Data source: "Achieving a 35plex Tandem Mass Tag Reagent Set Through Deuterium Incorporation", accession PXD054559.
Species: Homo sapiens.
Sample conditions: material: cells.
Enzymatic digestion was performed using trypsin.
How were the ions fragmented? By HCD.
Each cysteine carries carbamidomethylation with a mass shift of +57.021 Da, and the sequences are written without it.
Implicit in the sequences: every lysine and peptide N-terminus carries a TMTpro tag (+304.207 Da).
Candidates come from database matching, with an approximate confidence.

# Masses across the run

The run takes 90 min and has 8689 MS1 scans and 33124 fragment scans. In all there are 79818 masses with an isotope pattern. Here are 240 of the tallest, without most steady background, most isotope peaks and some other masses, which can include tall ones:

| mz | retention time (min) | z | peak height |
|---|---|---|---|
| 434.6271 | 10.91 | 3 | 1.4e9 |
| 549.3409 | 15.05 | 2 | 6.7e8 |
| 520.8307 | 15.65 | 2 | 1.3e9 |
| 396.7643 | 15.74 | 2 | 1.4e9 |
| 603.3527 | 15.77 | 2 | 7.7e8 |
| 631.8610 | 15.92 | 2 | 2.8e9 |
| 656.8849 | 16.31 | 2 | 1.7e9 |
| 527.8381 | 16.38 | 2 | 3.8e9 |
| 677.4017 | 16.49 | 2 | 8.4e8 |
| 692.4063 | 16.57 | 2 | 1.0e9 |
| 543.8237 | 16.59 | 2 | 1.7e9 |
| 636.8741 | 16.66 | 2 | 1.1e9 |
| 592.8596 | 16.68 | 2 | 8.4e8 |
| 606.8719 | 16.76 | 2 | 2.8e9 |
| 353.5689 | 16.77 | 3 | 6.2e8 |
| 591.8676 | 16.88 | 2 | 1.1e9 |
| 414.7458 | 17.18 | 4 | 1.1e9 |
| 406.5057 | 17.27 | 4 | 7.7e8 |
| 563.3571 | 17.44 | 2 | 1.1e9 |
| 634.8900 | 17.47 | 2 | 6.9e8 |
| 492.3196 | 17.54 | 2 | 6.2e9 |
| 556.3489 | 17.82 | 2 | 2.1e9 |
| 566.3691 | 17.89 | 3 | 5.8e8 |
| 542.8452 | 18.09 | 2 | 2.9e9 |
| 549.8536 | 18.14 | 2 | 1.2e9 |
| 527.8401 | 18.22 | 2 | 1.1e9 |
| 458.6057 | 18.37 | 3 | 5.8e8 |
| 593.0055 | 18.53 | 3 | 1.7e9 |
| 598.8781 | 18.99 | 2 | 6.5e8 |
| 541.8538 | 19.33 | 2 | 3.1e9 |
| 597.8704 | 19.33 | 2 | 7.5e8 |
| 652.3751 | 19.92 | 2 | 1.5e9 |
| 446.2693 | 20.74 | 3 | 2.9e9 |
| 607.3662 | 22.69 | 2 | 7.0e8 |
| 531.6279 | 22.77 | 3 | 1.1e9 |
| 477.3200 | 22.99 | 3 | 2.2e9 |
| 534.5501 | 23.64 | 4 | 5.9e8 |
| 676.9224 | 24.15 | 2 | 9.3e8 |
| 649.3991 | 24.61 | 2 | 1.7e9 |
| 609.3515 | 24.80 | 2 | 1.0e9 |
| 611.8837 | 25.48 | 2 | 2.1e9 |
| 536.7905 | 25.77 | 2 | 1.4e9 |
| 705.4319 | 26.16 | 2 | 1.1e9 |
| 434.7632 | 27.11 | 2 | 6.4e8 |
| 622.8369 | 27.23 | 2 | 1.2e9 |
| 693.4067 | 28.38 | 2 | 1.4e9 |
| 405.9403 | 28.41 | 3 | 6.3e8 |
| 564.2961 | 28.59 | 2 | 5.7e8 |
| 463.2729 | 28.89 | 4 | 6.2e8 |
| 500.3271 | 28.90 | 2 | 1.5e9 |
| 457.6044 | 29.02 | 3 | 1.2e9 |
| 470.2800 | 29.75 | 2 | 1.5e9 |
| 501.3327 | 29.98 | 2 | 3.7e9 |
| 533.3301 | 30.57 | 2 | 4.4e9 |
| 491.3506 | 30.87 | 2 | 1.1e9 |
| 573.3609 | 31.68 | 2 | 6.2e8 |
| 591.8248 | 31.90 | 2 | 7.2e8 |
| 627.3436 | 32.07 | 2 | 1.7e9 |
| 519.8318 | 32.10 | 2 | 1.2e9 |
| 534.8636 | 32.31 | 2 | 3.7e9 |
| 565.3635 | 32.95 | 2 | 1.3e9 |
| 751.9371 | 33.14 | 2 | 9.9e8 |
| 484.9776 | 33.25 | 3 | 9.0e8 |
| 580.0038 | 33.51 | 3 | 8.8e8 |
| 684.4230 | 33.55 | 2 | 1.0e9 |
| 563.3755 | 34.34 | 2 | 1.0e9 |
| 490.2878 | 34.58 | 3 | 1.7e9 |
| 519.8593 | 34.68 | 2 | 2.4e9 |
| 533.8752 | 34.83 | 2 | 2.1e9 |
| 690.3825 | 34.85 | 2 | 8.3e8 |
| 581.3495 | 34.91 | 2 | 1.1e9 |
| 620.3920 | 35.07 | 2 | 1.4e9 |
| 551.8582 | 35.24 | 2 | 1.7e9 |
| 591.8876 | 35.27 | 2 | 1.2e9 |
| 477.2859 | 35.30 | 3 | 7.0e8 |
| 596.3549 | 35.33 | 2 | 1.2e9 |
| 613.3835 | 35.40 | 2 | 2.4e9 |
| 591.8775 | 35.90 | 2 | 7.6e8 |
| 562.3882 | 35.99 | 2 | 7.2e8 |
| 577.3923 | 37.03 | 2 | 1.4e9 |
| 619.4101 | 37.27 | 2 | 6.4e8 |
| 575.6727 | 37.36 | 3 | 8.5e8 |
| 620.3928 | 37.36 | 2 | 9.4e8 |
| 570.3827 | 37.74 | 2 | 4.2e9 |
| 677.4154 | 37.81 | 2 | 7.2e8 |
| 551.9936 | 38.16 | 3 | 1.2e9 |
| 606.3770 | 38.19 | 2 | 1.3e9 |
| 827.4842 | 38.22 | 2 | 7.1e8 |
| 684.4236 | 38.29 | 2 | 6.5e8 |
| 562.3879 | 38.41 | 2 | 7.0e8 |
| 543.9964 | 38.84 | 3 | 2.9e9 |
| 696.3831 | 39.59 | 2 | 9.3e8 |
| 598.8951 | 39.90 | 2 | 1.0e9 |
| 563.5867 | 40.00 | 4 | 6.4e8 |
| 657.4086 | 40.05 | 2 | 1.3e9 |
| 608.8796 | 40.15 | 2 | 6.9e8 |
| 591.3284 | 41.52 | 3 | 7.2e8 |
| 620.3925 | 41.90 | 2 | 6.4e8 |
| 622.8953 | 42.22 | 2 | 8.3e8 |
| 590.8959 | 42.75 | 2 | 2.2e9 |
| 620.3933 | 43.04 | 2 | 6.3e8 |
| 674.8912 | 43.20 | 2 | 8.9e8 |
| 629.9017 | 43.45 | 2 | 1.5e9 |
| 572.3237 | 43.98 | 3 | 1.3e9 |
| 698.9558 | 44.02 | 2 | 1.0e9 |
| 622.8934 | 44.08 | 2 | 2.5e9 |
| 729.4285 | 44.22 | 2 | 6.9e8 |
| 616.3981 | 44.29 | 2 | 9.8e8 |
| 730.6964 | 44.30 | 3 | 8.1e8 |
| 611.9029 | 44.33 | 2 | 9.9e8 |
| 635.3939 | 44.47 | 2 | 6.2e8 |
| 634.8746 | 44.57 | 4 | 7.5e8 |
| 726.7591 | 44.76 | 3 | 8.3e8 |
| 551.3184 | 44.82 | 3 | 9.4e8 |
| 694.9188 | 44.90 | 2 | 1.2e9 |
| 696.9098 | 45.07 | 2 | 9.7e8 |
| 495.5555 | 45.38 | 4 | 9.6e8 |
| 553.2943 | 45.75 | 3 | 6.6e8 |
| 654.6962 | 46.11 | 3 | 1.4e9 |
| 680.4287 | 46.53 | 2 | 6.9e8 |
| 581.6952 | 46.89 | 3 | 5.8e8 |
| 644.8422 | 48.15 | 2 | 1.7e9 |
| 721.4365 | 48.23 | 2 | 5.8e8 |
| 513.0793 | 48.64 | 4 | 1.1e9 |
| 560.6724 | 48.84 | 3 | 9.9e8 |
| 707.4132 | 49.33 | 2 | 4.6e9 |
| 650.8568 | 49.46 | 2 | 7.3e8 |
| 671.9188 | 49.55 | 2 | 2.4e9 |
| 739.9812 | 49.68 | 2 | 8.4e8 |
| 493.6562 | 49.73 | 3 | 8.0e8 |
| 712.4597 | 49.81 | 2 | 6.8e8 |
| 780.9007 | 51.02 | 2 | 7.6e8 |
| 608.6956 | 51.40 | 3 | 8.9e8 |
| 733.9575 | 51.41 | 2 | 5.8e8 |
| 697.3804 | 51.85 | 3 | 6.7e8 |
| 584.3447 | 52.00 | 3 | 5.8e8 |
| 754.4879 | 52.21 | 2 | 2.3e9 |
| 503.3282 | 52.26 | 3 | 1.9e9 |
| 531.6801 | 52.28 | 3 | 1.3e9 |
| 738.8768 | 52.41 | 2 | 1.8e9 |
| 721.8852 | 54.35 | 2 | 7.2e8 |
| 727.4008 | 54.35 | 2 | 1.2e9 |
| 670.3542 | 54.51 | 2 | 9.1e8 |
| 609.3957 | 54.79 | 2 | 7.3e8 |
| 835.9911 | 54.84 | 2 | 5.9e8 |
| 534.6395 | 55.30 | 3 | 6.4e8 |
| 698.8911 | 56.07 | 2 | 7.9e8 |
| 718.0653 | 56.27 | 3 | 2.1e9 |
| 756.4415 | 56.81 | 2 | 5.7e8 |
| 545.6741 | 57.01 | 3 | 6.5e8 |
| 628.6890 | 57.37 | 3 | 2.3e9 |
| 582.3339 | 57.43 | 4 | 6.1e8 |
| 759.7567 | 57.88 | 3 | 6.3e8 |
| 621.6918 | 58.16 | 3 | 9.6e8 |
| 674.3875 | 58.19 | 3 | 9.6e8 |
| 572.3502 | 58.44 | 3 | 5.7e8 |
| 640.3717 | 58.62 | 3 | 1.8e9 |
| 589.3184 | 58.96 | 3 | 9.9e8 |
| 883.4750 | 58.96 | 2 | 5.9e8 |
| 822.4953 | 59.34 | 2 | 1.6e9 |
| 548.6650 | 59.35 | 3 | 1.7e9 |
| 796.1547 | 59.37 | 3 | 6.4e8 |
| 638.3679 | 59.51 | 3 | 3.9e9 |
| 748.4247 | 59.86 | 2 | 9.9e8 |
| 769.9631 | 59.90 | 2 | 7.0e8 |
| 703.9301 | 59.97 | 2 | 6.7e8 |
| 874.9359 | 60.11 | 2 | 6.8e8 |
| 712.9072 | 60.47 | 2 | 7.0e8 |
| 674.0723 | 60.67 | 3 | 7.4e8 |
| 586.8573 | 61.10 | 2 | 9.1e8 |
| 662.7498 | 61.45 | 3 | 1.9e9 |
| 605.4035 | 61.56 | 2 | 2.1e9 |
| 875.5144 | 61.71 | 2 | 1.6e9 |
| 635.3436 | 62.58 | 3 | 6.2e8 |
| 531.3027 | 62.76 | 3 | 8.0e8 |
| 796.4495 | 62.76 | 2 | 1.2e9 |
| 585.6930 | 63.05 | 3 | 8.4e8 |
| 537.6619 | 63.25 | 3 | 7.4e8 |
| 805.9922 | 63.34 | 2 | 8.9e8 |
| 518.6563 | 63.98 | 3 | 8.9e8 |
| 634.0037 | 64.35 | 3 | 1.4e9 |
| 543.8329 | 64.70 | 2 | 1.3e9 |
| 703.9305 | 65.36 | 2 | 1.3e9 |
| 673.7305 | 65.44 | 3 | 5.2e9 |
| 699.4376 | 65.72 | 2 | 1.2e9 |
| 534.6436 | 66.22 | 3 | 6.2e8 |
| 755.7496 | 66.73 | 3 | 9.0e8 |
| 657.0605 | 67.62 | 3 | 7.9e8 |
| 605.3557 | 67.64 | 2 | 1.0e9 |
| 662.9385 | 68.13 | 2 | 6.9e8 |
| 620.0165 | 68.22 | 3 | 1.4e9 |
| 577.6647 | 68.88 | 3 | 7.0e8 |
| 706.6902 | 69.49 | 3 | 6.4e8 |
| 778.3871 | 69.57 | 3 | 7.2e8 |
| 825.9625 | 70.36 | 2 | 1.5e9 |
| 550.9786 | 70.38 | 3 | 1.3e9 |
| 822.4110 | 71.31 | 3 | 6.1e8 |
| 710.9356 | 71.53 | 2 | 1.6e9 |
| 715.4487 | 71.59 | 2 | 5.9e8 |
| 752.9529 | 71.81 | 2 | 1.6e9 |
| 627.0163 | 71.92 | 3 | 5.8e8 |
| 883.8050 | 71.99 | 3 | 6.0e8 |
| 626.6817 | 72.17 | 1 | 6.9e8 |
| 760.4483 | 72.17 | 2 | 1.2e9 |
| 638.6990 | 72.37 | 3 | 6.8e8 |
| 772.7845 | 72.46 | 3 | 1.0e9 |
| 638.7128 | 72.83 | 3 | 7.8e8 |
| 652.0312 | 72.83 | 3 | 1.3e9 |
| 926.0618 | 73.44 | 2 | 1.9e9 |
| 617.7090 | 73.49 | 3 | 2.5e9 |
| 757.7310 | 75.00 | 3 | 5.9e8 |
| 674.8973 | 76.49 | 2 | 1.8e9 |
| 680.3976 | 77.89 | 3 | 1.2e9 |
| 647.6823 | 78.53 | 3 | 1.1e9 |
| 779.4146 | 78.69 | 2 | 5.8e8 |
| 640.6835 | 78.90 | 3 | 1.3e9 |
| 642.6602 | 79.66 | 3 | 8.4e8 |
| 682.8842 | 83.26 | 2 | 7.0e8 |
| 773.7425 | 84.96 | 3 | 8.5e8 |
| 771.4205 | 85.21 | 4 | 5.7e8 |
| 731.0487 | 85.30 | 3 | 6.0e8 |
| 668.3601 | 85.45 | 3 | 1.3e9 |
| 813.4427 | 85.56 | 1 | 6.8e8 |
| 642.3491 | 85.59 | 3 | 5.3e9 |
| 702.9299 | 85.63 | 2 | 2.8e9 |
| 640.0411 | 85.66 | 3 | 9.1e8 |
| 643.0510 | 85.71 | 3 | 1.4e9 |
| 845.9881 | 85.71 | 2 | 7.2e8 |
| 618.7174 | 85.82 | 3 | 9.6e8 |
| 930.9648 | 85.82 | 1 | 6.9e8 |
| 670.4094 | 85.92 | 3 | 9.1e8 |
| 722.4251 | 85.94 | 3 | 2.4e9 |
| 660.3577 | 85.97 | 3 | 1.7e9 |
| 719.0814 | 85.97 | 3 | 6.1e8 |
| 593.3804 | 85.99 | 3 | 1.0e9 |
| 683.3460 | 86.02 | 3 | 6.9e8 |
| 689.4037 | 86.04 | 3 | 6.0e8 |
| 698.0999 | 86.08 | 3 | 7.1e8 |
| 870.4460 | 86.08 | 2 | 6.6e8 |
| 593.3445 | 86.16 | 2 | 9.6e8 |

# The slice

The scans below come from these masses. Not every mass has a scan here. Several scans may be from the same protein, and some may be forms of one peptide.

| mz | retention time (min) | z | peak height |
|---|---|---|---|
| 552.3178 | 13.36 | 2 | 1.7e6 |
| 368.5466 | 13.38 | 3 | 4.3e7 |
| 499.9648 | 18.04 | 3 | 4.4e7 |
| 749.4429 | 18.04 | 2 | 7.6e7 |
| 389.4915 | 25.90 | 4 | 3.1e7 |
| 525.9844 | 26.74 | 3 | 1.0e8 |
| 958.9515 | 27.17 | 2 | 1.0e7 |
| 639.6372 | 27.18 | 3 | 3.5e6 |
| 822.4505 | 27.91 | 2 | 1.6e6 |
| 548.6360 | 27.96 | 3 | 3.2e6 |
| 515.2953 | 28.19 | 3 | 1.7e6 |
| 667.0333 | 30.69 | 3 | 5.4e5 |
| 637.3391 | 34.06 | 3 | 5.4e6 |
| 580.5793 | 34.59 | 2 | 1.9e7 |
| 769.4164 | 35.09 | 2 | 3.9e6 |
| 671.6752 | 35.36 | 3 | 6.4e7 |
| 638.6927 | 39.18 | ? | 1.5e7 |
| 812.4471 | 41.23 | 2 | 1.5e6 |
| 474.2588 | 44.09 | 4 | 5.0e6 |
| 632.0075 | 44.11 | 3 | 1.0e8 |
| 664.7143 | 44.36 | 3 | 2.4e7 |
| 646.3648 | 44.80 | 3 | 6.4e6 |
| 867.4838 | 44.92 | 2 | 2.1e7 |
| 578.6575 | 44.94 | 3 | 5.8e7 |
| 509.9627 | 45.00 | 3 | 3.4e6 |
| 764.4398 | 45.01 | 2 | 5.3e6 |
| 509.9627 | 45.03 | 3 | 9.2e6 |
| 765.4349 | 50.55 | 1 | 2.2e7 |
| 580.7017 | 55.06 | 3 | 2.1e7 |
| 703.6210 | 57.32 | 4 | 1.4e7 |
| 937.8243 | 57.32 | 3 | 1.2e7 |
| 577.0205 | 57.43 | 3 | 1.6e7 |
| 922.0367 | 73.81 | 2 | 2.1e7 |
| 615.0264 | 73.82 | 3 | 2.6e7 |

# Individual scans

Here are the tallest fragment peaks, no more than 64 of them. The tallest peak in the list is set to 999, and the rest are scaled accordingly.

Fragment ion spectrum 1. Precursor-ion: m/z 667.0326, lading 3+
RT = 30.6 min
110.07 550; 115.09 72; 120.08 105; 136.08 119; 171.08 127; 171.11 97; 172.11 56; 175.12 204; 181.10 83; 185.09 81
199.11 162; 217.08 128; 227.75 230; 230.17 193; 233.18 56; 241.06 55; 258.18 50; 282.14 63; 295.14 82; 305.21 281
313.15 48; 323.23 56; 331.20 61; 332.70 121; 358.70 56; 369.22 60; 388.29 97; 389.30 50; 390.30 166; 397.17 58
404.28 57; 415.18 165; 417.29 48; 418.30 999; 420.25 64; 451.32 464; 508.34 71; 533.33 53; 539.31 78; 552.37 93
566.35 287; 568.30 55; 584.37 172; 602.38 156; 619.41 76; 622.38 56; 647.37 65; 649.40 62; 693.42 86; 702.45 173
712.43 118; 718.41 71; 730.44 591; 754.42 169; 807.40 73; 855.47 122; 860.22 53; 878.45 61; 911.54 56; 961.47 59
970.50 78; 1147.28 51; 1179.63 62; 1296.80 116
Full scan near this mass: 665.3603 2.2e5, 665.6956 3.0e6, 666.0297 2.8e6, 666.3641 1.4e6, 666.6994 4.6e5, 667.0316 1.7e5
Possible identities:
#1 LPSQPTTDTSTDK, secure, 98%
From: Biorientation of chromosomes in cell division protein 1-like 1 (BOD1L1, Q8NFC6)
Assignments: y(1) 451.32, y(2) 566.35, y(4) 754.42, y(5) 855.47, y(6) 970.50, b(1) 418.30, b(3) 602.38, b(4) 730.44, b(3)-H2O 584.37, b(4)-H2O 712.43, a(1) 390.30, a(4) 702.45, internal PSQ-H2O 295.14, internal PSQ 313.15, internal PTTD 415.18, cleaved tag 305.21

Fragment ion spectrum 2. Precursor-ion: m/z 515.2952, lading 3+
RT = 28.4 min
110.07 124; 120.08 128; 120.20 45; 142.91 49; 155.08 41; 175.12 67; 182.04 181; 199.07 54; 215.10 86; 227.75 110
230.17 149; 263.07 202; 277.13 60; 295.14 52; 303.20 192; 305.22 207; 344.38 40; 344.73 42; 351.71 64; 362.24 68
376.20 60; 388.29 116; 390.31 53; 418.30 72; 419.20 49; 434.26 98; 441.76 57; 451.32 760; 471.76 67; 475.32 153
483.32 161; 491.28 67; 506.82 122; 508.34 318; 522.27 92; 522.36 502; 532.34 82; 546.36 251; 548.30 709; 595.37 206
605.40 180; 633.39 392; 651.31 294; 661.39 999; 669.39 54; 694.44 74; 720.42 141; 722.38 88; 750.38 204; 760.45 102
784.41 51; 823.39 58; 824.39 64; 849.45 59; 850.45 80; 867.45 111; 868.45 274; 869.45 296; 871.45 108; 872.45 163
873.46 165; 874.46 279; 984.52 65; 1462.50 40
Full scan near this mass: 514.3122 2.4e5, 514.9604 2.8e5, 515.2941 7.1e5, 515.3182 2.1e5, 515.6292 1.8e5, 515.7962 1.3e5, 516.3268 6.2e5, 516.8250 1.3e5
Possible identities:
#1 EGGLVDM(ox)AK, secure, 99%
From: Biorientation of chromosomes in cell division protein 1-like 1 (BOD1L1, Q8NFC6)
Assignments: y(1) 451.32, y(2) 522.36, y(3) 669.39, y(4) 784.41, b(1) 434.26, b(2) 491.28, b(3) 548.30, b(4) 661.39, b(5) 760.45, y(3)-CH4SO 605.40, y(4)-CH4SO 720.42, a(4) 633.39, cleaved tag 305.22

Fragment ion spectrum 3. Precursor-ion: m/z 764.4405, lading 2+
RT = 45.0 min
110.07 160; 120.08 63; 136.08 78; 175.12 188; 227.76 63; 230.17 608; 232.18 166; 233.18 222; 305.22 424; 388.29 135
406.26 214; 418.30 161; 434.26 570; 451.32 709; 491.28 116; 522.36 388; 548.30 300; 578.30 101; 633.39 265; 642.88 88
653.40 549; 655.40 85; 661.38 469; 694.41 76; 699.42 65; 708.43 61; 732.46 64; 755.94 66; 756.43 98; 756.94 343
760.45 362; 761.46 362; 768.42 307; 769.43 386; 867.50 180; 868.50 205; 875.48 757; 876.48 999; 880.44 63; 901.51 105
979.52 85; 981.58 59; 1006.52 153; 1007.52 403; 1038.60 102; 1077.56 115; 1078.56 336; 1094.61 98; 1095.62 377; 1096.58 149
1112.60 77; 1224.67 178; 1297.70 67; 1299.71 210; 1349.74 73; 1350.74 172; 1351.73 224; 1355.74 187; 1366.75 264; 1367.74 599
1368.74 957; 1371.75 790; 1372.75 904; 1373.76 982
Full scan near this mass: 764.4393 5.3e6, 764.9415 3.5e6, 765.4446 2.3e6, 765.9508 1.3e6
Relative to scan 2, this peptide measures about 16.00 Da lighter. Shared peaks include scan 2's b(1), b(2), b(3), b(4), b(5), y(1) and y(2). Moved by the same mass: scan 2's y(3) to 653.40, y(4) to 768.42.
Possible identities:
#1 EGGLVDMAK, secure, 99%
From: Biorientation of chromosomes in cell division protein 1-like 1 (BOD1L1, Q8NFC6)
Assignments: y(1) 451.32, y(2) 522.36, y(3) 653.40, y(4) 768.42, y(5) 867.50, y(8) 1094.61, b(1) 434.26, b(2) 491.28, b(3) 548.30, b(4) 661.38, b(5) 760.45, b(6) 875.48, b(7) 1006.52, b(8) 1077.56, a(1) 406.26, a(4) 633.39, a(5) 732.46, cleaved tag 305.22

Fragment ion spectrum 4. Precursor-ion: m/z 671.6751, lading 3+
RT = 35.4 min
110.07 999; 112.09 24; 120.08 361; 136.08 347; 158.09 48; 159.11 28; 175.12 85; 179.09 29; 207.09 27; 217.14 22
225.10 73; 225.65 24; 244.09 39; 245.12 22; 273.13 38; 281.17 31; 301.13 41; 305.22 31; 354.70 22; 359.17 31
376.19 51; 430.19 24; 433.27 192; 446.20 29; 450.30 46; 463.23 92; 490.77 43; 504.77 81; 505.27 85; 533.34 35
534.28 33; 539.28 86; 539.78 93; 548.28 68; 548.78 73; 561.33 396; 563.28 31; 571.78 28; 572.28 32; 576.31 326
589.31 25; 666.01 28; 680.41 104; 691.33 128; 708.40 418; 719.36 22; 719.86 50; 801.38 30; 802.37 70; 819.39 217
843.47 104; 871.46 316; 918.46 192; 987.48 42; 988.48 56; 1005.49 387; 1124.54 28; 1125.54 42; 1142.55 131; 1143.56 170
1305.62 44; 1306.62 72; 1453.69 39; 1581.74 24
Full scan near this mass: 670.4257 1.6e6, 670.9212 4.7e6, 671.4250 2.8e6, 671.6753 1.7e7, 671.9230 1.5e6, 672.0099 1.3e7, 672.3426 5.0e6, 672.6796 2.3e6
Possible identities:
#1 QQFYHSVQDLSGGSR, secure, 99%
From: Serine/threonine-protein kinase A-Raf (ARAF, P10398)
Assignments: y(1) 175.12, y(4) 376.19, y(5) 463.23, y(6) 576.31, y(7) 691.33, y(8) 819.39, y(9) 918.46, y(10) 1005.49, y(11) 1142.55, y(11)^2 571.78, y(12) 1305.62, b(1) 433.27, b(2) 561.33, b(3) 708.40, b(4) 871.46, b(5)^2 504.77, b(6)^2 548.28, b(9)^2 719.36, y(1)-NH3 158.09, y(2)-NH3 245.12, y(4)-NH3 359.17, y(5)-NH3 446.20, y(8)-H2O 801.38, y(8)-NH3 802.37, y(10)-H2O 987.48, y(11)-H2O 1124.54, b(6)-H2O^2 539.28, a(2) 533.34, a(3) 680.41, a(4) 843.47, precursor-NH3^3 666.01, internal HS-H2O 207.09, internal HS 225.10, internal QD 244.09, internal YH-CO 273.13, internal YH 301.13, internal SVQD 430.19, Imm-H 110.07, Imm-R-NH3 112.09, Imm-F 120.08, Imm-Y 136.08, cleaved tag 305.22, b(5)^2+i 505.27, b(6)-H2O^2+i 539.78, b(6)^2+i 548.78, y(11)^2+i 572.28, y(11)+i 1143.56

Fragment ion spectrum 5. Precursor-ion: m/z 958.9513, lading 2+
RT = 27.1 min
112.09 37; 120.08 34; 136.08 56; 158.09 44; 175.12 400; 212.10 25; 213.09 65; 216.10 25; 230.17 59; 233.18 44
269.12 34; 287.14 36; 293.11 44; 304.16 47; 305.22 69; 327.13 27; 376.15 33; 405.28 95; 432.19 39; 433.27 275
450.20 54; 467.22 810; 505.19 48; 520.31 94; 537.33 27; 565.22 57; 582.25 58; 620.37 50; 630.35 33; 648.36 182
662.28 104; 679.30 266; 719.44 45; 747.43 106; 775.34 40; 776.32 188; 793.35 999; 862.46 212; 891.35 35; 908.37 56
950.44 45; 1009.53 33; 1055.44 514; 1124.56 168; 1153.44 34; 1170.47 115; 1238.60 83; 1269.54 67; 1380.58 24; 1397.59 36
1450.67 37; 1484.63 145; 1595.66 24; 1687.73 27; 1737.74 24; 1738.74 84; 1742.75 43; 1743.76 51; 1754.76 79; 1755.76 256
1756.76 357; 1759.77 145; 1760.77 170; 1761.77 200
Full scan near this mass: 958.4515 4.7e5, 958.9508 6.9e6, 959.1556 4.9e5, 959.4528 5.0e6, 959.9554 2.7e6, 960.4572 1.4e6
Possible identities:
#1 QSQVDFDNPDYER, secure, 99%
From: Hypoxia-inducible factor 1-alpha inhibitor (HIF1AN, Q9NWT6)
Assignments: y(1) 175.12, y(2) 304.16, y(3) 467.22, y(4) 582.25, y(5) 679.30, y(6) 793.35, y(7) 908.37, y(8) 1055.44, y(9) 1170.47, y(10) 1269.54, y(11) 1397.59, y(12) 1484.63, b(1) 433.27, b(2) 520.31, b(3) 648.36, b(4) 747.43, b(5) 862.46, b(6) 1009.53, b(7) 1124.56, b(8) 1238.60, b(10) 1450.67, y(1)-NH3 158.09, y(2)-NH3 287.14, y(3)-NH3 450.20, y(4)-NH3 565.22, y(5)-NH3 662.28, y(6)-H2O 775.34, y(6)-NH3 776.32, y(7)-NH3 891.35, y(9)-NH3 1153.44, y(11)-NH3 1380.58, b(3)-H2O 630.35, a(1) 405.28, a(3) 620.37, a(4) 719.44, precursor-NH3^2 950.44, internal NP 212.10, internal PD 213.09, internal SQ 216.10, internal YE 293.11, internal DNP 327.13, internal PDY 376.15, internal PDYE 505.19, Imm-R-NH3 112.09, Imm-F 120.08, Imm-Y 136.08, cleaved tag 305.22

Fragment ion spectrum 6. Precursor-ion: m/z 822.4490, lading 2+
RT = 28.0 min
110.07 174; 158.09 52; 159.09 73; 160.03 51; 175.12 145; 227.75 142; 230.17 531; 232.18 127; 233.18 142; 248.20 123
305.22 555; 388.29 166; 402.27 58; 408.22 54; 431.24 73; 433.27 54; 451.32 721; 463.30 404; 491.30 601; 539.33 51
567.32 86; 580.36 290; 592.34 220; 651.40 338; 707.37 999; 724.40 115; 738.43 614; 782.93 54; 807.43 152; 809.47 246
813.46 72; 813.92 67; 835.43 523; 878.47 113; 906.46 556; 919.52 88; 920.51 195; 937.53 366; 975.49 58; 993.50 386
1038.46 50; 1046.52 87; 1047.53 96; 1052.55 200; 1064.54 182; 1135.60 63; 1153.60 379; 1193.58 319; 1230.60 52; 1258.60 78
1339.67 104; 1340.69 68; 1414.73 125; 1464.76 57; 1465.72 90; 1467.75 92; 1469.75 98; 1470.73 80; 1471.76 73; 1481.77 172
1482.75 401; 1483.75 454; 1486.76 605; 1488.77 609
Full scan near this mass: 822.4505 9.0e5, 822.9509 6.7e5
Possible identities:
#1 WTDQASAEK, secure, 99%
From: Biorientation of chromosomes in cell division protein 1-like 1 (BOD1L1, Q8NFC6)
Assignments: y(1) 451.32, y(2) 580.36, y(3) 651.40, y(4) 738.43, y(5) 809.47, y(6) 937.53, y(7) 1052.55, y(8) 1153.60, b(1) 491.30, b(2) 592.34, b(3) 707.37, b(4) 835.43, b(5) 906.46, b(6) 993.50, b(7) 1064.54, b(8) 1193.58, y(6)-H2O 919.52, y(6)-NH3 920.51, y(8)-H2O 1135.60, b(6)-H2O 975.49, b(7)-H2O 1046.52, a(1) 463.30, a(4) 807.43, a(5) 878.47, Imm-W 159.09, cleaved tag 305.22, b(7)-H2O+i 1047.53

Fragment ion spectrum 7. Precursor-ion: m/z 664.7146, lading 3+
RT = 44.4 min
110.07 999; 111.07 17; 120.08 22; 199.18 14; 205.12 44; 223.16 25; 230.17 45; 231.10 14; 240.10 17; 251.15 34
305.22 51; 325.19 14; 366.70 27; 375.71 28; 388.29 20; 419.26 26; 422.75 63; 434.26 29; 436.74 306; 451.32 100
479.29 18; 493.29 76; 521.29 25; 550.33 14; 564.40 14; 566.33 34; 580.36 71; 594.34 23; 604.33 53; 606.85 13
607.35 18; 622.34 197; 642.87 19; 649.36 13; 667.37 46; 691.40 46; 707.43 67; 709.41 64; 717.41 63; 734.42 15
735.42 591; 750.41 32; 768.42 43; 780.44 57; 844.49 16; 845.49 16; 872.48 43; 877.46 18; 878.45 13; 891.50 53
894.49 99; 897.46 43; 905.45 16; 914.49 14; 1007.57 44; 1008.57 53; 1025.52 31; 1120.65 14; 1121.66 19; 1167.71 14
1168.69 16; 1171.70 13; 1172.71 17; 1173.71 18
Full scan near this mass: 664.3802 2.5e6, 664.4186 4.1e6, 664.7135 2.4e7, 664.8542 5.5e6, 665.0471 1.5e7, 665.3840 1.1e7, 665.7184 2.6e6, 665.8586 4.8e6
Possible identities:
#1 ESTLHLINAEEK, secure, 99%
From: Biorientation of chromosomes in cell division protein 1-like 1 (BOD1L1, Q8NFC6)
Assignments: y(1) 451.32, y(2) 580.36, y(3) 709.41, y(4) 780.44, y(5) 894.49, y(6) 1007.57, y(7) 1120.65, b(1) 434.26, b(2) 521.29, b(3) 622.34, b(4) 735.42, b(5) 872.48, b(5)^2 436.74, b(6)^2 493.29, b(8)^2 606.85, y(3)-H2O 691.40, y(5)-NH3 877.46, b(3)-H2O 604.33, b(4)-H2O 717.41, a(3) 594.34, a(4) 707.43, a(5) 844.49, internal LH-CO 223.16, internal LH 251.15, Imm-H 110.07, cleaved tag 305.22, b(8)^2+i 607.35, a(5)+i 845.49, y(6)+i 1008.57

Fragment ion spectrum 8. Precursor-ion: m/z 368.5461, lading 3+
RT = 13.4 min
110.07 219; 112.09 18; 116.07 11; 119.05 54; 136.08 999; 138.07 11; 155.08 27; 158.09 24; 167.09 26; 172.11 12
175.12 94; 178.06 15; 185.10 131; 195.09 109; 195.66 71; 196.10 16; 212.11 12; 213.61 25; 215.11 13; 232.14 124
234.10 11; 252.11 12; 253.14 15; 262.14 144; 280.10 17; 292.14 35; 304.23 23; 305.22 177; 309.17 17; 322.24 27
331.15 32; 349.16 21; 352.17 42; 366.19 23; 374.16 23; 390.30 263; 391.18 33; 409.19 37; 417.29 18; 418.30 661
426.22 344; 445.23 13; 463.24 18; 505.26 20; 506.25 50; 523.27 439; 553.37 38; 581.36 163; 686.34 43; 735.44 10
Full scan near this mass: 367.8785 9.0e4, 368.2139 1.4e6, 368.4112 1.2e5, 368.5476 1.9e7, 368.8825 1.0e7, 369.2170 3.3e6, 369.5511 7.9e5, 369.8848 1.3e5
Possible identities:
#1 IYPGHGR, probable, 90%
From: Large ribosomal subunit protein eL24 (RPL24, P83731)
Assignments: y(1) 175.12, y(2) 232.14, y(3)^2 185.10, y(4) 426.22, y(4)^2 213.61, y(5) 523.27, y(5)^2 262.14, y(6) 686.34, b(1) 418.30, b(2) 581.36, b(4) 735.44, y(1)-NH3 158.09, y(2)-NH3 215.11, y(3)-NH3 352.17, y(4)-NH3 409.19, y(5)-NH3 506.25, a(1) 390.30, a(2) 553.37, internal PG 155.08, internal GH-CO 167.09, internal GH 195.09, internal GHG 252.11, internal PGH 292.14, internal PGHG 349.16, Imm-H 110.07, Imm-R-NH3 112.09, Imm-Y 136.08, cleaved tag 305.22

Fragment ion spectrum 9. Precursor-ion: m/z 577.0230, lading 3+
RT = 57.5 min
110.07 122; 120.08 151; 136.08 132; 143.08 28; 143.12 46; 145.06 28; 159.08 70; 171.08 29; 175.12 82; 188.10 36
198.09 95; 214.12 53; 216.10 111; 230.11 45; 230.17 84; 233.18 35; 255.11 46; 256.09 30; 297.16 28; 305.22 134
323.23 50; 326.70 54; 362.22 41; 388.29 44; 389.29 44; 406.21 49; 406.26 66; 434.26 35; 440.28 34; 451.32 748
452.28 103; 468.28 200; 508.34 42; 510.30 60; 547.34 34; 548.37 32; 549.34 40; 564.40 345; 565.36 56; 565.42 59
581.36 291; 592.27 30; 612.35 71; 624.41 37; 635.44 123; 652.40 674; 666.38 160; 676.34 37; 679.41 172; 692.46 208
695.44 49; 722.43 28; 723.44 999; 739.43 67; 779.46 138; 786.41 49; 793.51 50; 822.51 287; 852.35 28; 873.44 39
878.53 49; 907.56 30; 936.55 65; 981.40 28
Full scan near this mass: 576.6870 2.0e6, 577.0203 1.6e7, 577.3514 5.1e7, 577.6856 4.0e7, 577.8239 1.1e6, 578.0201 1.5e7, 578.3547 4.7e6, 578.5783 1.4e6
Possible identities:
#1 YLAAVNTGAIK, secure, 99%
From: Biorientation of chromosomes in cell division protein 1-like 1 (BOD1L1, Q8NFC6)
Assignments: y(1) 451.32, y(2) 564.40, y(3) 635.44, y(4) 692.46, y(5) 793.51, y(6) 907.56, b(1) 468.28, b(2) 581.36, b(3) 652.40, b(4) 723.44, b(5) 822.51, b(6) 936.55, a(1) 440.28, a(3) 624.41, a(4) 695.44, internal AA 143.08, internal TG 159.08, internal NT-CO 188.10, internal NT-H2O 198.09, internal VN 214.12, internal NT 216.10, internal TGA 230.11, Imm-Y 136.08, cleaved tag 305.22

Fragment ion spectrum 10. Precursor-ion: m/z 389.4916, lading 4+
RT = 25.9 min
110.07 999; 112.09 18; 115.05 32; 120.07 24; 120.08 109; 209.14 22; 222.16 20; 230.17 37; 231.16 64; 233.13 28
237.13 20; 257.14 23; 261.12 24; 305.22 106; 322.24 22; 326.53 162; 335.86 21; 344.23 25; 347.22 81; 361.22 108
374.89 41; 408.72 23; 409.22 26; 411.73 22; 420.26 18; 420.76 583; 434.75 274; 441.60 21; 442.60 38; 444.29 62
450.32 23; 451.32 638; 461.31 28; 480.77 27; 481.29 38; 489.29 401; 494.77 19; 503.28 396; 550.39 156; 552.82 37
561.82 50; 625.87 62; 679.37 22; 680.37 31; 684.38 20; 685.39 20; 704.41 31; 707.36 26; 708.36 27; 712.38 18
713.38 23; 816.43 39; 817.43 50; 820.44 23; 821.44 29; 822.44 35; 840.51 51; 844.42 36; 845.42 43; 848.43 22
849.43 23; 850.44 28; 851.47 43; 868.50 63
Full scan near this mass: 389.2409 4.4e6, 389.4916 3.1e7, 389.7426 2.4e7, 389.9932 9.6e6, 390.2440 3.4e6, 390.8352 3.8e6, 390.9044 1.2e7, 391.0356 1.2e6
Possible identities:
#1 RPYFHVK, secure, 98%
From: Pre-mRNA-processing factor 39 (PRPF39, Q86UA1)
Assignments: y(1) 451.32, y(2) 550.39, y(3)^2 344.23, b(1)^2 231.16, b(3)^2 361.22, b(4) 868.50, b(4)^2 434.75, b(5)^2 503.28, b(5)^3 335.86, b(6)^2 552.82, b(3)-NH3 704.41, b(5)-NH3^2 494.77, a(4) 840.51, internal HV-CO 209.14, internal PY-CO 233.13, internal HV 237.13, internal PY 261.12, Imm-H 110.07, Imm-R-NH3 112.09, Imm-F 120.08, cleaved tag 305.22

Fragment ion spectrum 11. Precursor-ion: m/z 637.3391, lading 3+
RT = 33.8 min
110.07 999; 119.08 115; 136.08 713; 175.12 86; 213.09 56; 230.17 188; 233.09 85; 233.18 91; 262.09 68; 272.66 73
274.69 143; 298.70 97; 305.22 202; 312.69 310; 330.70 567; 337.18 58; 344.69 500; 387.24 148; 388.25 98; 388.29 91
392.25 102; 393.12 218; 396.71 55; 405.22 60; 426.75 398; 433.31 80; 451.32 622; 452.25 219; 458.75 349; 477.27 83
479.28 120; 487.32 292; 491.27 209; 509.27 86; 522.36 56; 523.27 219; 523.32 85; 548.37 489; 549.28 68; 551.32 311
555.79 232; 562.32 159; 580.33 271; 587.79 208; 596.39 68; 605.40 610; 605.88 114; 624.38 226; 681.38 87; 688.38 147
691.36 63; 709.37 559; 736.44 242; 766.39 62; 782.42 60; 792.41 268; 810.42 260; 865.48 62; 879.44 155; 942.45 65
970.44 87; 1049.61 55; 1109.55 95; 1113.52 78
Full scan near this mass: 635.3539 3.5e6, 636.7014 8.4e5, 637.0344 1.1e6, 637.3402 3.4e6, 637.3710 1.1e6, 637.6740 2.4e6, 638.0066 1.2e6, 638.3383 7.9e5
Possible identities:
#1 M(ox)VHIDEEMGPK, secure, 99%
From: Activity-dependent neuroprotector homeobox protein (ADNP, Q9H2P0)
Assignments: y(1) 451.32, y(2) 548.37, y(2)^2 274.69, y(3) 605.40, y(4) 736.44, y(5) 865.48, y(7) 1109.55, b(1) 452.25, b(2) 551.32, b(3) 688.38, b(3)^2 344.69, b(5)^2 458.75, b(6)^2 523.27, b(7)^2 587.79, y(1)-H2O 433.31, b(2)-CH4SO 487.32, b(3)-CH4SO 624.38, a(2) 523.32, Imm-H 110.07, cleaved tag 305.22

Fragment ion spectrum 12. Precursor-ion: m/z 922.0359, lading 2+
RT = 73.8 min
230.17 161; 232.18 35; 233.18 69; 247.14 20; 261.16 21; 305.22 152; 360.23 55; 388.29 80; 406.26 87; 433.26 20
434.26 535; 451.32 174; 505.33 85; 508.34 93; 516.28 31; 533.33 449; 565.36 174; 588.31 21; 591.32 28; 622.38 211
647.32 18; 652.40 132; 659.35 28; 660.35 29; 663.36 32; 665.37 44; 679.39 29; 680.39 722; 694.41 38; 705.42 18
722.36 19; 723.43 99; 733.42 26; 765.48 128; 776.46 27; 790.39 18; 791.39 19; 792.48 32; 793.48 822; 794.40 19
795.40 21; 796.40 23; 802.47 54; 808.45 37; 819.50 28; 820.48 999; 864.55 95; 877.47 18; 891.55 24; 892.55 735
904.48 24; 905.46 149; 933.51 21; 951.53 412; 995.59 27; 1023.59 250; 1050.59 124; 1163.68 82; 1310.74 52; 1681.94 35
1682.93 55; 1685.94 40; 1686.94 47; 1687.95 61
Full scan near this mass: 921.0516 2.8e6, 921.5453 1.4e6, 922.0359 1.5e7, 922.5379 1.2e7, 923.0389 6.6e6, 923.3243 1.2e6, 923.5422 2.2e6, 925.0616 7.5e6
Possible identities:
#1 EVFLVMPTGGGK, secure, 99%
From: ATP-dependent DNA helicase Q1 (RECQL, P46063)
Assignments: y(1) 451.32, y(2) 508.34, y(3) 565.36, y(4) 622.38, y(5) 723.43, y(6) 820.48, y(7) 951.53, y(8) 1050.59, y(9) 1163.68, y(10) 1310.74, b(1) 434.26, b(2) 533.33, b(3) 680.39, b(4) 793.48, b(5) 892.55, b(6) 1023.59, y(6)-H2O 802.47, y(7)-H2O 933.51, a(1) 406.26, a(2) 505.33, a(3) 652.40, a(4) 765.48, a(5) 864.55, a(6) 995.59, internal VF 247.14, internal FL 261.16, internal VFL 360.23, cleaved tag 305.22

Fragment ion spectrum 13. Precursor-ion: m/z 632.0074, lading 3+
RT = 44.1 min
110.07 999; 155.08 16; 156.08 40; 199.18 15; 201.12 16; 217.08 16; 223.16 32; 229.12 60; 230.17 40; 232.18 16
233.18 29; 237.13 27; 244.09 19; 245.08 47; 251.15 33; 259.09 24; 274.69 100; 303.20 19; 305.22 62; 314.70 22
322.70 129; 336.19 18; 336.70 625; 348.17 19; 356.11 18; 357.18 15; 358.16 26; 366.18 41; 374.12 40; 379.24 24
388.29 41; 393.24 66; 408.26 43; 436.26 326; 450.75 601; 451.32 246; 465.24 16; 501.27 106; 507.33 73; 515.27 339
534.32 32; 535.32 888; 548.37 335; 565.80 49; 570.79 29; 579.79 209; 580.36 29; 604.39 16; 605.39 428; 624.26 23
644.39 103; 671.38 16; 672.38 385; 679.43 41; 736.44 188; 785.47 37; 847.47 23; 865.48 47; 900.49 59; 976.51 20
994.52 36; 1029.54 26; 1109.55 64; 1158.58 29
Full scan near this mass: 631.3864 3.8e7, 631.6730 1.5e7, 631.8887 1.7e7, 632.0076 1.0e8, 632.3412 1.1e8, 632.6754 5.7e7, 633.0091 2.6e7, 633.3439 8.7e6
Against scan 11, the neutral mass is about 16.00 Da lighter. Recurring here: scan 11's y(1), y(2), y(2)^2, y(3), y(4), y(5) and y(7). Shifted by that mass, divided by the ion's charge: that scan's b(1) to 436.26, b(2) to 535.32, b(3) to 672.38, b(3)^2 to 336.70, b(5)^2 to 450.75.
Possible identities:
#1 MVHIDEEMGPK, secure, 99%
From: Activity-dependent neuroprotector homeobox protein (ADNP, Q9H2P0)
Assignments: y(1) 451.32, y(2) 548.37, y(2)^2 274.69, y(3) 605.39, y(3)^2 303.20, y(4) 736.44, y(5) 865.48, y(6) 994.52, y(7) 1109.55, b(1) 436.26, b(2) 535.32, b(3) 672.38, b(3)^2 336.70, b(4) 785.47, b(4)^2 393.24, b(5) 900.49, b(5)^2 450.75, b(6) 1029.54, b(6)^2 515.27, b(7) 1158.58, b(7)^2 579.79, y(5)-H2O 847.47, y(6)-H2O 976.51, b(7)-H2O^2 570.79, a(1) 408.26, a(2) 507.33, a(3) 644.39, internal GP 155.08, internal ID-CO 201.12, internal DE-CO 217.08, internal HI-CO 223.16, internal ID 229.12, internal VH 237.13, internal DE 245.08, internal HI 251.15, internal EE 259.09, internal DEE-H2O 356.11, internal IDE 358.16, internal HID 366.18, internal DEE 374.12, internal VHID 465.24, Imm-H 110.07, cleaved tag 305.22

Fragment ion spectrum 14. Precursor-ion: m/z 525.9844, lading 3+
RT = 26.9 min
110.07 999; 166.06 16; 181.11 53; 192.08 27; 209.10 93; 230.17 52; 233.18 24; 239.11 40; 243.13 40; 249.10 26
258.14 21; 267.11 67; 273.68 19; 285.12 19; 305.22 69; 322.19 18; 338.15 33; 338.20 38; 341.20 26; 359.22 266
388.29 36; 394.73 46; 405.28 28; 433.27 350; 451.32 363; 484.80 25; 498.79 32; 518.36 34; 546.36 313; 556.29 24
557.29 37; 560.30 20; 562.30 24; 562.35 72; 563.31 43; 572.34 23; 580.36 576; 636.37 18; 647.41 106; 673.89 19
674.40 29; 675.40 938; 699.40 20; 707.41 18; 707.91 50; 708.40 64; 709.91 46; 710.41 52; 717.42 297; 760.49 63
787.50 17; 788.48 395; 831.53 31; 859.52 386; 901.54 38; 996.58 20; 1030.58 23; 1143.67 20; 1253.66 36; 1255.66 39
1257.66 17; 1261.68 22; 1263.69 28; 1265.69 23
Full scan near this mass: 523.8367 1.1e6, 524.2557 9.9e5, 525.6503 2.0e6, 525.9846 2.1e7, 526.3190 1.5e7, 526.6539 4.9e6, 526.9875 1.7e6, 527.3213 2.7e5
Possible identities:
#1 QLEIAHEK, secure, 99%
From: Alpha-2-macroglobulin receptor-associated protein (LRPAP1, P30533)
Assignments: y(1) 451.32, y(2) 580.36, y(3) 717.42, y(3)^2 359.22, y(4)^2 394.73, y(5) 901.54, y(6) 1030.58, y(7) 1143.67, y(7)^2 572.34, b(1) 433.27, b(2) 546.36, b(3) 675.40, b(4) 788.48, b(5) 859.52, b(6) 996.58, b(6)^2 498.79, b(7)^2 563.31, y(2)-H2O 562.35, a(1) 405.28, a(2) 518.36, a(3) 647.41, a(4) 760.49, a(5) 831.53, internal AH-CO 181.11, internal AH 209.10, internal HE-CO 239.11, internal LE 243.13, internal HE-H2O 249.10, internal HE 267.11, internal IAH 322.19, internal AHE 338.15, Imm-H 110.07, cleaved tag 305.22

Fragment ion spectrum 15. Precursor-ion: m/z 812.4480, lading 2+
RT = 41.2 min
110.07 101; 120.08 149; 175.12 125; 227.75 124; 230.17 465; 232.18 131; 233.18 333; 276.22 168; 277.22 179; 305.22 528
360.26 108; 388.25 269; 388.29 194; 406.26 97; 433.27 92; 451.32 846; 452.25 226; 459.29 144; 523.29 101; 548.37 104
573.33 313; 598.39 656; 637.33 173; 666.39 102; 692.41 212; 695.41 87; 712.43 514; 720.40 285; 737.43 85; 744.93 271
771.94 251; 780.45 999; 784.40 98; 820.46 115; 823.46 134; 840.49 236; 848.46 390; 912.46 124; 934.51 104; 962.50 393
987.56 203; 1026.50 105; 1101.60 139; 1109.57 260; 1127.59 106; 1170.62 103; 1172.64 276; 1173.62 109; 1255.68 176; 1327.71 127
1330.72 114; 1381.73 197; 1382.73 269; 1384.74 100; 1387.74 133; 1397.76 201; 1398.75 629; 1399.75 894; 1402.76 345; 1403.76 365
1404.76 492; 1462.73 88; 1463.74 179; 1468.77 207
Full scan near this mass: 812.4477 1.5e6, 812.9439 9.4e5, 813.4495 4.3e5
Possible identities:
#1 M(ox)ANFQNFK, secure, 99%
From: Hypoxia-inducible factor 1-alpha inhibitor (HIF1AN, Q9NWT6)
Assignments: y(1) 451.32, y(2) 598.39, y(3) 712.43, y(4) 840.49, y(5) 987.56, y(6) 1101.60, y(7) 1172.64, b(1) 452.25, b(2) 523.29, b(3) 637.33, b(4) 784.40, b(5) 912.46, b(6) 1026.50, y(3)-NH3 695.41, y(4)-NH3 823.46, b(2)-CH4SO 459.29, b(3)-CH4SO 573.33, b(4)-CH4SO 720.40, b(5)-CH4SO 848.46, b(6)-CH4SO 962.50, b(7)-CH4SO 1109.57, precursor-CH4SO^2 780.45, Imm-F 120.08, cleaved tag 305.22

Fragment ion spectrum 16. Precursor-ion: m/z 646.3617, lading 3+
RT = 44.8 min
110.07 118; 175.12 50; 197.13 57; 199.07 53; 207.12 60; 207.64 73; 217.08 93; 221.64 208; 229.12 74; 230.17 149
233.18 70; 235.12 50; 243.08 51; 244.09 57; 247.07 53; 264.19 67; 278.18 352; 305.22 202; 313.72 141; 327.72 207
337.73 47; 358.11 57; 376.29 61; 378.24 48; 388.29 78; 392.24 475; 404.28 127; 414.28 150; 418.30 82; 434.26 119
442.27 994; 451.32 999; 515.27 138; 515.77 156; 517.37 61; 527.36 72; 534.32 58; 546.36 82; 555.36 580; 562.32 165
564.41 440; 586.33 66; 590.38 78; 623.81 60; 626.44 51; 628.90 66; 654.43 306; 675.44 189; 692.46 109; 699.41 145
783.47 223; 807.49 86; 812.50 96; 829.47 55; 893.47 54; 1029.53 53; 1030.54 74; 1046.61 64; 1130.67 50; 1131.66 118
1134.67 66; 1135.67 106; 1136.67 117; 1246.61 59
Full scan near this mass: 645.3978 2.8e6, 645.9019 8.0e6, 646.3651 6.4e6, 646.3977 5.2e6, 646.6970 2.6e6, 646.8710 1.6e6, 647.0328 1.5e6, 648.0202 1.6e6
Possible identities:
#1 HLVEMDTDQLK, secure, 99%
From: Serine/threonine-protein kinase ATR (ATR, Q13535)
Assignments: y(1) 451.32, y(2) 564.41, y(3) 692.46, y(4) 807.49, b(1) 442.27, b(1)^2 221.64, b(2) 555.36, b(2)^2 278.18, b(3) 654.43, b(3)^2 327.72, b(4) 783.47, b(4)^2 392.24, b(6) 1029.53, b(6)^2 515.27, y(3)-NH3 675.44, a(1) 414.28, a(2) 527.36, a(3) 626.44, internal DT-H2O 199.07, internal DT 217.08, internal VE 229.12, internal DQ 244.09, internal MD 247.07, Imm-H 110.07, cleaved tag 305.22, b(6)^2+i 515.77

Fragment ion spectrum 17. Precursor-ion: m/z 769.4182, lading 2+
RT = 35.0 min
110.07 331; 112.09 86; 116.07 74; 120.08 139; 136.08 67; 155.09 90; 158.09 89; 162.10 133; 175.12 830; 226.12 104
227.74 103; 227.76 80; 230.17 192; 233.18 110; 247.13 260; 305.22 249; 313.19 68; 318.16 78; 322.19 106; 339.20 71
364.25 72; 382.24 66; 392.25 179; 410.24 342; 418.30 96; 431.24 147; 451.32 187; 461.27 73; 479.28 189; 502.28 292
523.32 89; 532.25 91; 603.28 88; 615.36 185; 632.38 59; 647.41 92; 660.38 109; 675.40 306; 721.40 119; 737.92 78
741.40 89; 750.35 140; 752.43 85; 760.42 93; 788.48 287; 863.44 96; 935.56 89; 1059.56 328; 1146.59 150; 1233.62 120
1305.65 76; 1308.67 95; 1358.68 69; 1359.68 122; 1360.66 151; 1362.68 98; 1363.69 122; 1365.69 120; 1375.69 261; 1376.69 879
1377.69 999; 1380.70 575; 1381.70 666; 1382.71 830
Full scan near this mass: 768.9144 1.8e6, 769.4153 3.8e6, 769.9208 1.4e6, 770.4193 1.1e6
Possible identities:
#1 SSPVIFAGGQDR, secure, 99%
From: Poly(rC)-binding protein 2 (PCBP2, Q15366)
Assignments: y(1) 175.12, y(5) 532.25, y(6) 603.28, y(7) 750.35, y(8) 863.44, y(10) 1059.56, y(11) 1146.59, b(1) 392.25, b(2) 479.28, b(4) 675.40, b(5) 788.48, b(6) 935.56, y(1)-NH3 158.09, b(2)-H2O 461.27, a(1) 364.25, a(4) 647.41, precursor-H2O^2 760.42, Imm-R-NH3 112.09, Imm-F 120.08, cleaved tag 305.22

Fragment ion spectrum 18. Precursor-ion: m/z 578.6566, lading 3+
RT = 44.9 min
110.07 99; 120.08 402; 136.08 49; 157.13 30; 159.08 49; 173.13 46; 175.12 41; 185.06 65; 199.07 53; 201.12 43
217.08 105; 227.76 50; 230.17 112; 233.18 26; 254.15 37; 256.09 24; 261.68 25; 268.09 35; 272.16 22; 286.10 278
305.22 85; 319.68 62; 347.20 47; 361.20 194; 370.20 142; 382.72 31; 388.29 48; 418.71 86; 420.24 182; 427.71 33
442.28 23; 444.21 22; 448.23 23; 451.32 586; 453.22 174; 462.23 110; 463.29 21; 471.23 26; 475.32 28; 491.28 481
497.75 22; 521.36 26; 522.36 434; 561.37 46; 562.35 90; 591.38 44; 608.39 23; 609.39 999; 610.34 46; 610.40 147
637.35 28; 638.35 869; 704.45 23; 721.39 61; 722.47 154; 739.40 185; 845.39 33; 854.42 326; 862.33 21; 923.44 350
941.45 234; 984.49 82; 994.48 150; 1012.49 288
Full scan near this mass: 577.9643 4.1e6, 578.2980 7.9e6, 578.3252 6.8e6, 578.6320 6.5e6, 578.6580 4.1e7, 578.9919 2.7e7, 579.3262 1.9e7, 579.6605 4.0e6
Possible identities:
#1 DAFTDSAISAK, secure, 99%
From: Ataxin-2 (ATXN2, Q99700)
Assignments: y(1) 451.32, y(2) 522.36, y(2)^2 261.68, y(3) 609.39, y(4) 722.47, b(1) 420.24, b(2) 491.28, b(3) 638.35, b(4) 739.40, b(5) 854.42, b(6) 941.45, b(7) 1012.49, y(3)-H2O 591.38, b(4)-H2O 721.39, b(6)-H2O 923.44, b(7)-H2O 994.48, a(2) 463.29, a(7) 984.49, internal SA 159.08, internal IS-CO 173.13, internal TD-H2O 199.07, internal IS 201.12, internal TD 217.08, internal SAI-H2O 254.15, internal SAI 272.16, Imm-F 120.08, cleaved tag 305.22

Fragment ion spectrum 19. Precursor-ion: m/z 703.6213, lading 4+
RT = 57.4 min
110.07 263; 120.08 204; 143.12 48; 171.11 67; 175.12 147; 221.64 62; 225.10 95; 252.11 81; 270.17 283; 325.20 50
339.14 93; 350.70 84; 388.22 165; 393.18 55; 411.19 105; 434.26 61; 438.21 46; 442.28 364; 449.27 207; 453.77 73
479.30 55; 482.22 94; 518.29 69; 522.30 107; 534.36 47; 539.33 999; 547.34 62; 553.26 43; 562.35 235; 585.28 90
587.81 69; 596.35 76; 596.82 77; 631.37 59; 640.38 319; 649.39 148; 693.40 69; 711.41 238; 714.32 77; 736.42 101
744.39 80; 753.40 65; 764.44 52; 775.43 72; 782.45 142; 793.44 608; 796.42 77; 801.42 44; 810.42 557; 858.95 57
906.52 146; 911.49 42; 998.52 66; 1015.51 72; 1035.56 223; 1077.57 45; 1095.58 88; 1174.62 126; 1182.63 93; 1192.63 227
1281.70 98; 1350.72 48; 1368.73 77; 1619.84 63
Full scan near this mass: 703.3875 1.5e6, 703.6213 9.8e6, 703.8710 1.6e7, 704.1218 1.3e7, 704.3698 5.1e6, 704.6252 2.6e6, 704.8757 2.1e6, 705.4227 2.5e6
Possible identities:
#1 GSISSGLEFVSHNPPSEAATPPVAR, secure, 99%
From: Ataxin-2 (ATXN2, Q99700)
Assignments: y(1) 175.12, y(4) 442.28, y(4)^2 221.64, y(5) 539.33, y(5)^2 270.17, y(6) 640.38, y(7) 711.41, y(8) 782.45, y(9) 911.49, y(10) 998.52, y(11) 1095.58, y(12) 1192.63, y(12)^2 596.82, b(2) 449.27, b(3) 562.35, b(4) 649.39, b(5) 736.42, b(6) 793.44, b(7) 906.52, b(8) 1035.56, b(9) 1182.63, b(10) 1281.70, b(11) 1368.73, b(12)^2 753.40, b(13) 1619.84, b(13)^2 810.42, b(14)^2 858.95, b(17)^2 1015.51, y(5)-NH3 522.30, y(7)-H2O 693.40, y(8)-H2O 764.44, y(11)-H2O 1077.57, y(12)-H2O 1174.62, y(12)-H2O^2 587.81, b(4)-H2O 631.37, b(6)-H2O 775.43, b(11)-H2O 1350.72, b(12)-H2O^2 744.39, b(13)-H2O^2 801.42, a(3) 534.36, internal GL-CO 143.12, internal GL 171.11, internal SH 225.10, internal HN 252.11, internal SHN 339.14, internal PPSE 411.19, internal VSHN 438.21, internal PPSEA 482.22, internal PPSEAA 553.26, Imm-H 110.07, Imm-F 120.08

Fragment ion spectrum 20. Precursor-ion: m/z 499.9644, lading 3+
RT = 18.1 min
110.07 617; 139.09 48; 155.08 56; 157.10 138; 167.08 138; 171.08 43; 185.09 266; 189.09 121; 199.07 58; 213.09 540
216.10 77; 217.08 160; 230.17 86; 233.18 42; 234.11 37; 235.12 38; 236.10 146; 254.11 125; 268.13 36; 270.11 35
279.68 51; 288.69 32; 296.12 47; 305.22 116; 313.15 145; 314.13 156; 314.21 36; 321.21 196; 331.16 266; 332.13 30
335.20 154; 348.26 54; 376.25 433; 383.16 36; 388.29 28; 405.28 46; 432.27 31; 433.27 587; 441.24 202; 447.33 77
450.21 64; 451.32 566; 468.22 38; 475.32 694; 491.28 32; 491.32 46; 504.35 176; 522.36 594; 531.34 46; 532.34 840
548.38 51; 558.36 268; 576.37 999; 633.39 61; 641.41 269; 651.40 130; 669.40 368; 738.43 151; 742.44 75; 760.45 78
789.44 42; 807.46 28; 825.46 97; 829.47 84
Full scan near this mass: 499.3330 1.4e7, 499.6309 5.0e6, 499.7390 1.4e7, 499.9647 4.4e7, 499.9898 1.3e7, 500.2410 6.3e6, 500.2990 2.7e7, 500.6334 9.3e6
Possible identities:
#1 AVTPSSEAK, secure, 99%
From: Ataxin-2 (ATXN2, Q99700)
Assignments: y(1) 451.32, y(2) 522.36, y(3) 651.40, y(4) 738.43, y(5) 825.46, b(1) 376.25, b(2) 475.32, b(3) 576.37, b(5) 760.45, y(2)-H2O 504.35, y(3)-H2O 633.39, y(5)-H2O 807.46, b(3)-H2O 558.36, b(5)-H2O 742.44, b(6)-H2O 829.47, a(1) 348.26, a(2) 447.33, a(3) 548.38, cleaved tag 305.22

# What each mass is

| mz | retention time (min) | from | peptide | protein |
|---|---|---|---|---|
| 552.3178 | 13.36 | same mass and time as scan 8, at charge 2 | IYPGHGR | RPL24 |
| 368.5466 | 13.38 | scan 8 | IYPGHGR | RPL24 |
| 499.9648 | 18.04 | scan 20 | AVTPSSEAK | ATXN2 |
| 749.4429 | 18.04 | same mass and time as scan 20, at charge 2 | AVTPSSEAK | ATXN2 |
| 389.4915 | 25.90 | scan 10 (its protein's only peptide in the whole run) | RPYFHVK | PRPF39 (rests on one peptide) |
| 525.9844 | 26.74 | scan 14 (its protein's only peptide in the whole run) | QLEIAHEK | LRPAP1 (rests on one peptide) |
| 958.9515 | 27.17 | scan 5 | QSQVDFDNPDYER | HIF1AN |
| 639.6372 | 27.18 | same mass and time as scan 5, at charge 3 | QSQVDFDNPDYER | HIF1AN |
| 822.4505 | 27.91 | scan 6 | WTDQASAEK | BOD1L1 |
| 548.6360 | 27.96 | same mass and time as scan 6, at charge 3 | WTDQASAEK | BOD1L1 |
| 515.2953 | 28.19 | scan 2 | EGGLVDM(ox)AK | BOD1L1 |
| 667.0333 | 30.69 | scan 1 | LPSQPTTDTSTDK | BOD1L1 |
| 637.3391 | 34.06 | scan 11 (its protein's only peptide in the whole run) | M(ox)VHIDEEMGPK | ADNP (rests on one peptide) |
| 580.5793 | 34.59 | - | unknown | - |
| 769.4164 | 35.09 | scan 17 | SSPVIFAGGQDR | PCBP2 |
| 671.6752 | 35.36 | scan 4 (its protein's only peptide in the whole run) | QQFYHSVQDLSGGSR | ARAF (rests on one peptide) |
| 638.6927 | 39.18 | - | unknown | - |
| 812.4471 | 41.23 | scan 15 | M(ox)ANFQNFK | HIF1AN |
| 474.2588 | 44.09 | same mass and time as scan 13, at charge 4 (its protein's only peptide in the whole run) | MVHIDEEMGPK | ADNP (rests on one peptide) |
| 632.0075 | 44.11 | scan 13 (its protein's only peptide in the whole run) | MVHIDEEMGPK | ADNP (rests on one peptide) |
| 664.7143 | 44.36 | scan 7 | ESTLHLINAEEK | BOD1L1 |
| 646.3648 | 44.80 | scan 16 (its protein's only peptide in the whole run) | HLVEMDTDQLK | ATR (rests on one peptide) |
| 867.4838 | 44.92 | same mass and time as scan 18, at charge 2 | DAFTDSAISAK | ATXN2 |
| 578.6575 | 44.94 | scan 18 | DAFTDSAISAK | ATXN2 |
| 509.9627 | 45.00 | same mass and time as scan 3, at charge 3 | EGGLVDMAK | BOD1L1 |
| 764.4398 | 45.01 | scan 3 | EGGLVDMAK | BOD1L1 |
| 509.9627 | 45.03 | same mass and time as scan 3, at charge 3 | EGGLVDMAK | BOD1L1 |
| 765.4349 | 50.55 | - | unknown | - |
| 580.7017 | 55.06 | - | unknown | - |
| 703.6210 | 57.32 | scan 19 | GSISSGLEFVSHNPPSEAATPPVAR | ATXN2 |
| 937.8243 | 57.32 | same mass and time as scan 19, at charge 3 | GSISSGLEFVSHNPPSEAATPPVAR | ATXN2 |
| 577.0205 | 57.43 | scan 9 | YLAAVNTGAIK | BOD1L1 |
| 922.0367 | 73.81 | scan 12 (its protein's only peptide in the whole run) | EVFLVMPTGGGK | RECQL (rests on one peptide) |
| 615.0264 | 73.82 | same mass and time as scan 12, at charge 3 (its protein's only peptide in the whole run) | EVFLVMPTGGGK | RECQL (rests on one peptide) |

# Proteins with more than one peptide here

- Scans 1, 2, 3, 6, 7 and 9: 5 peptides of Biorientation of chromosomes in cell division protein 1-like 1 (BOD1L1, Q8NFC6). These scans cover residues 237-249, 1403-1411, 2451-2462, 2525-2535 and 2613-2621 of its 3051 residues.
- Scans 5 and 15: 2 peptides of Hypoxia-inducible factor 1-alpha inhibitor (HIF1AN, Q9NWT6). These scans cover residues 108-115 and 239-251 of its 349 residues.
- Scans 18, 19 and 20: 3 peptides of Ataxin-2 (ATXN2, Q99700). These scans cover residues 351-361, 641-665 and 739-747 of its 1313 residues.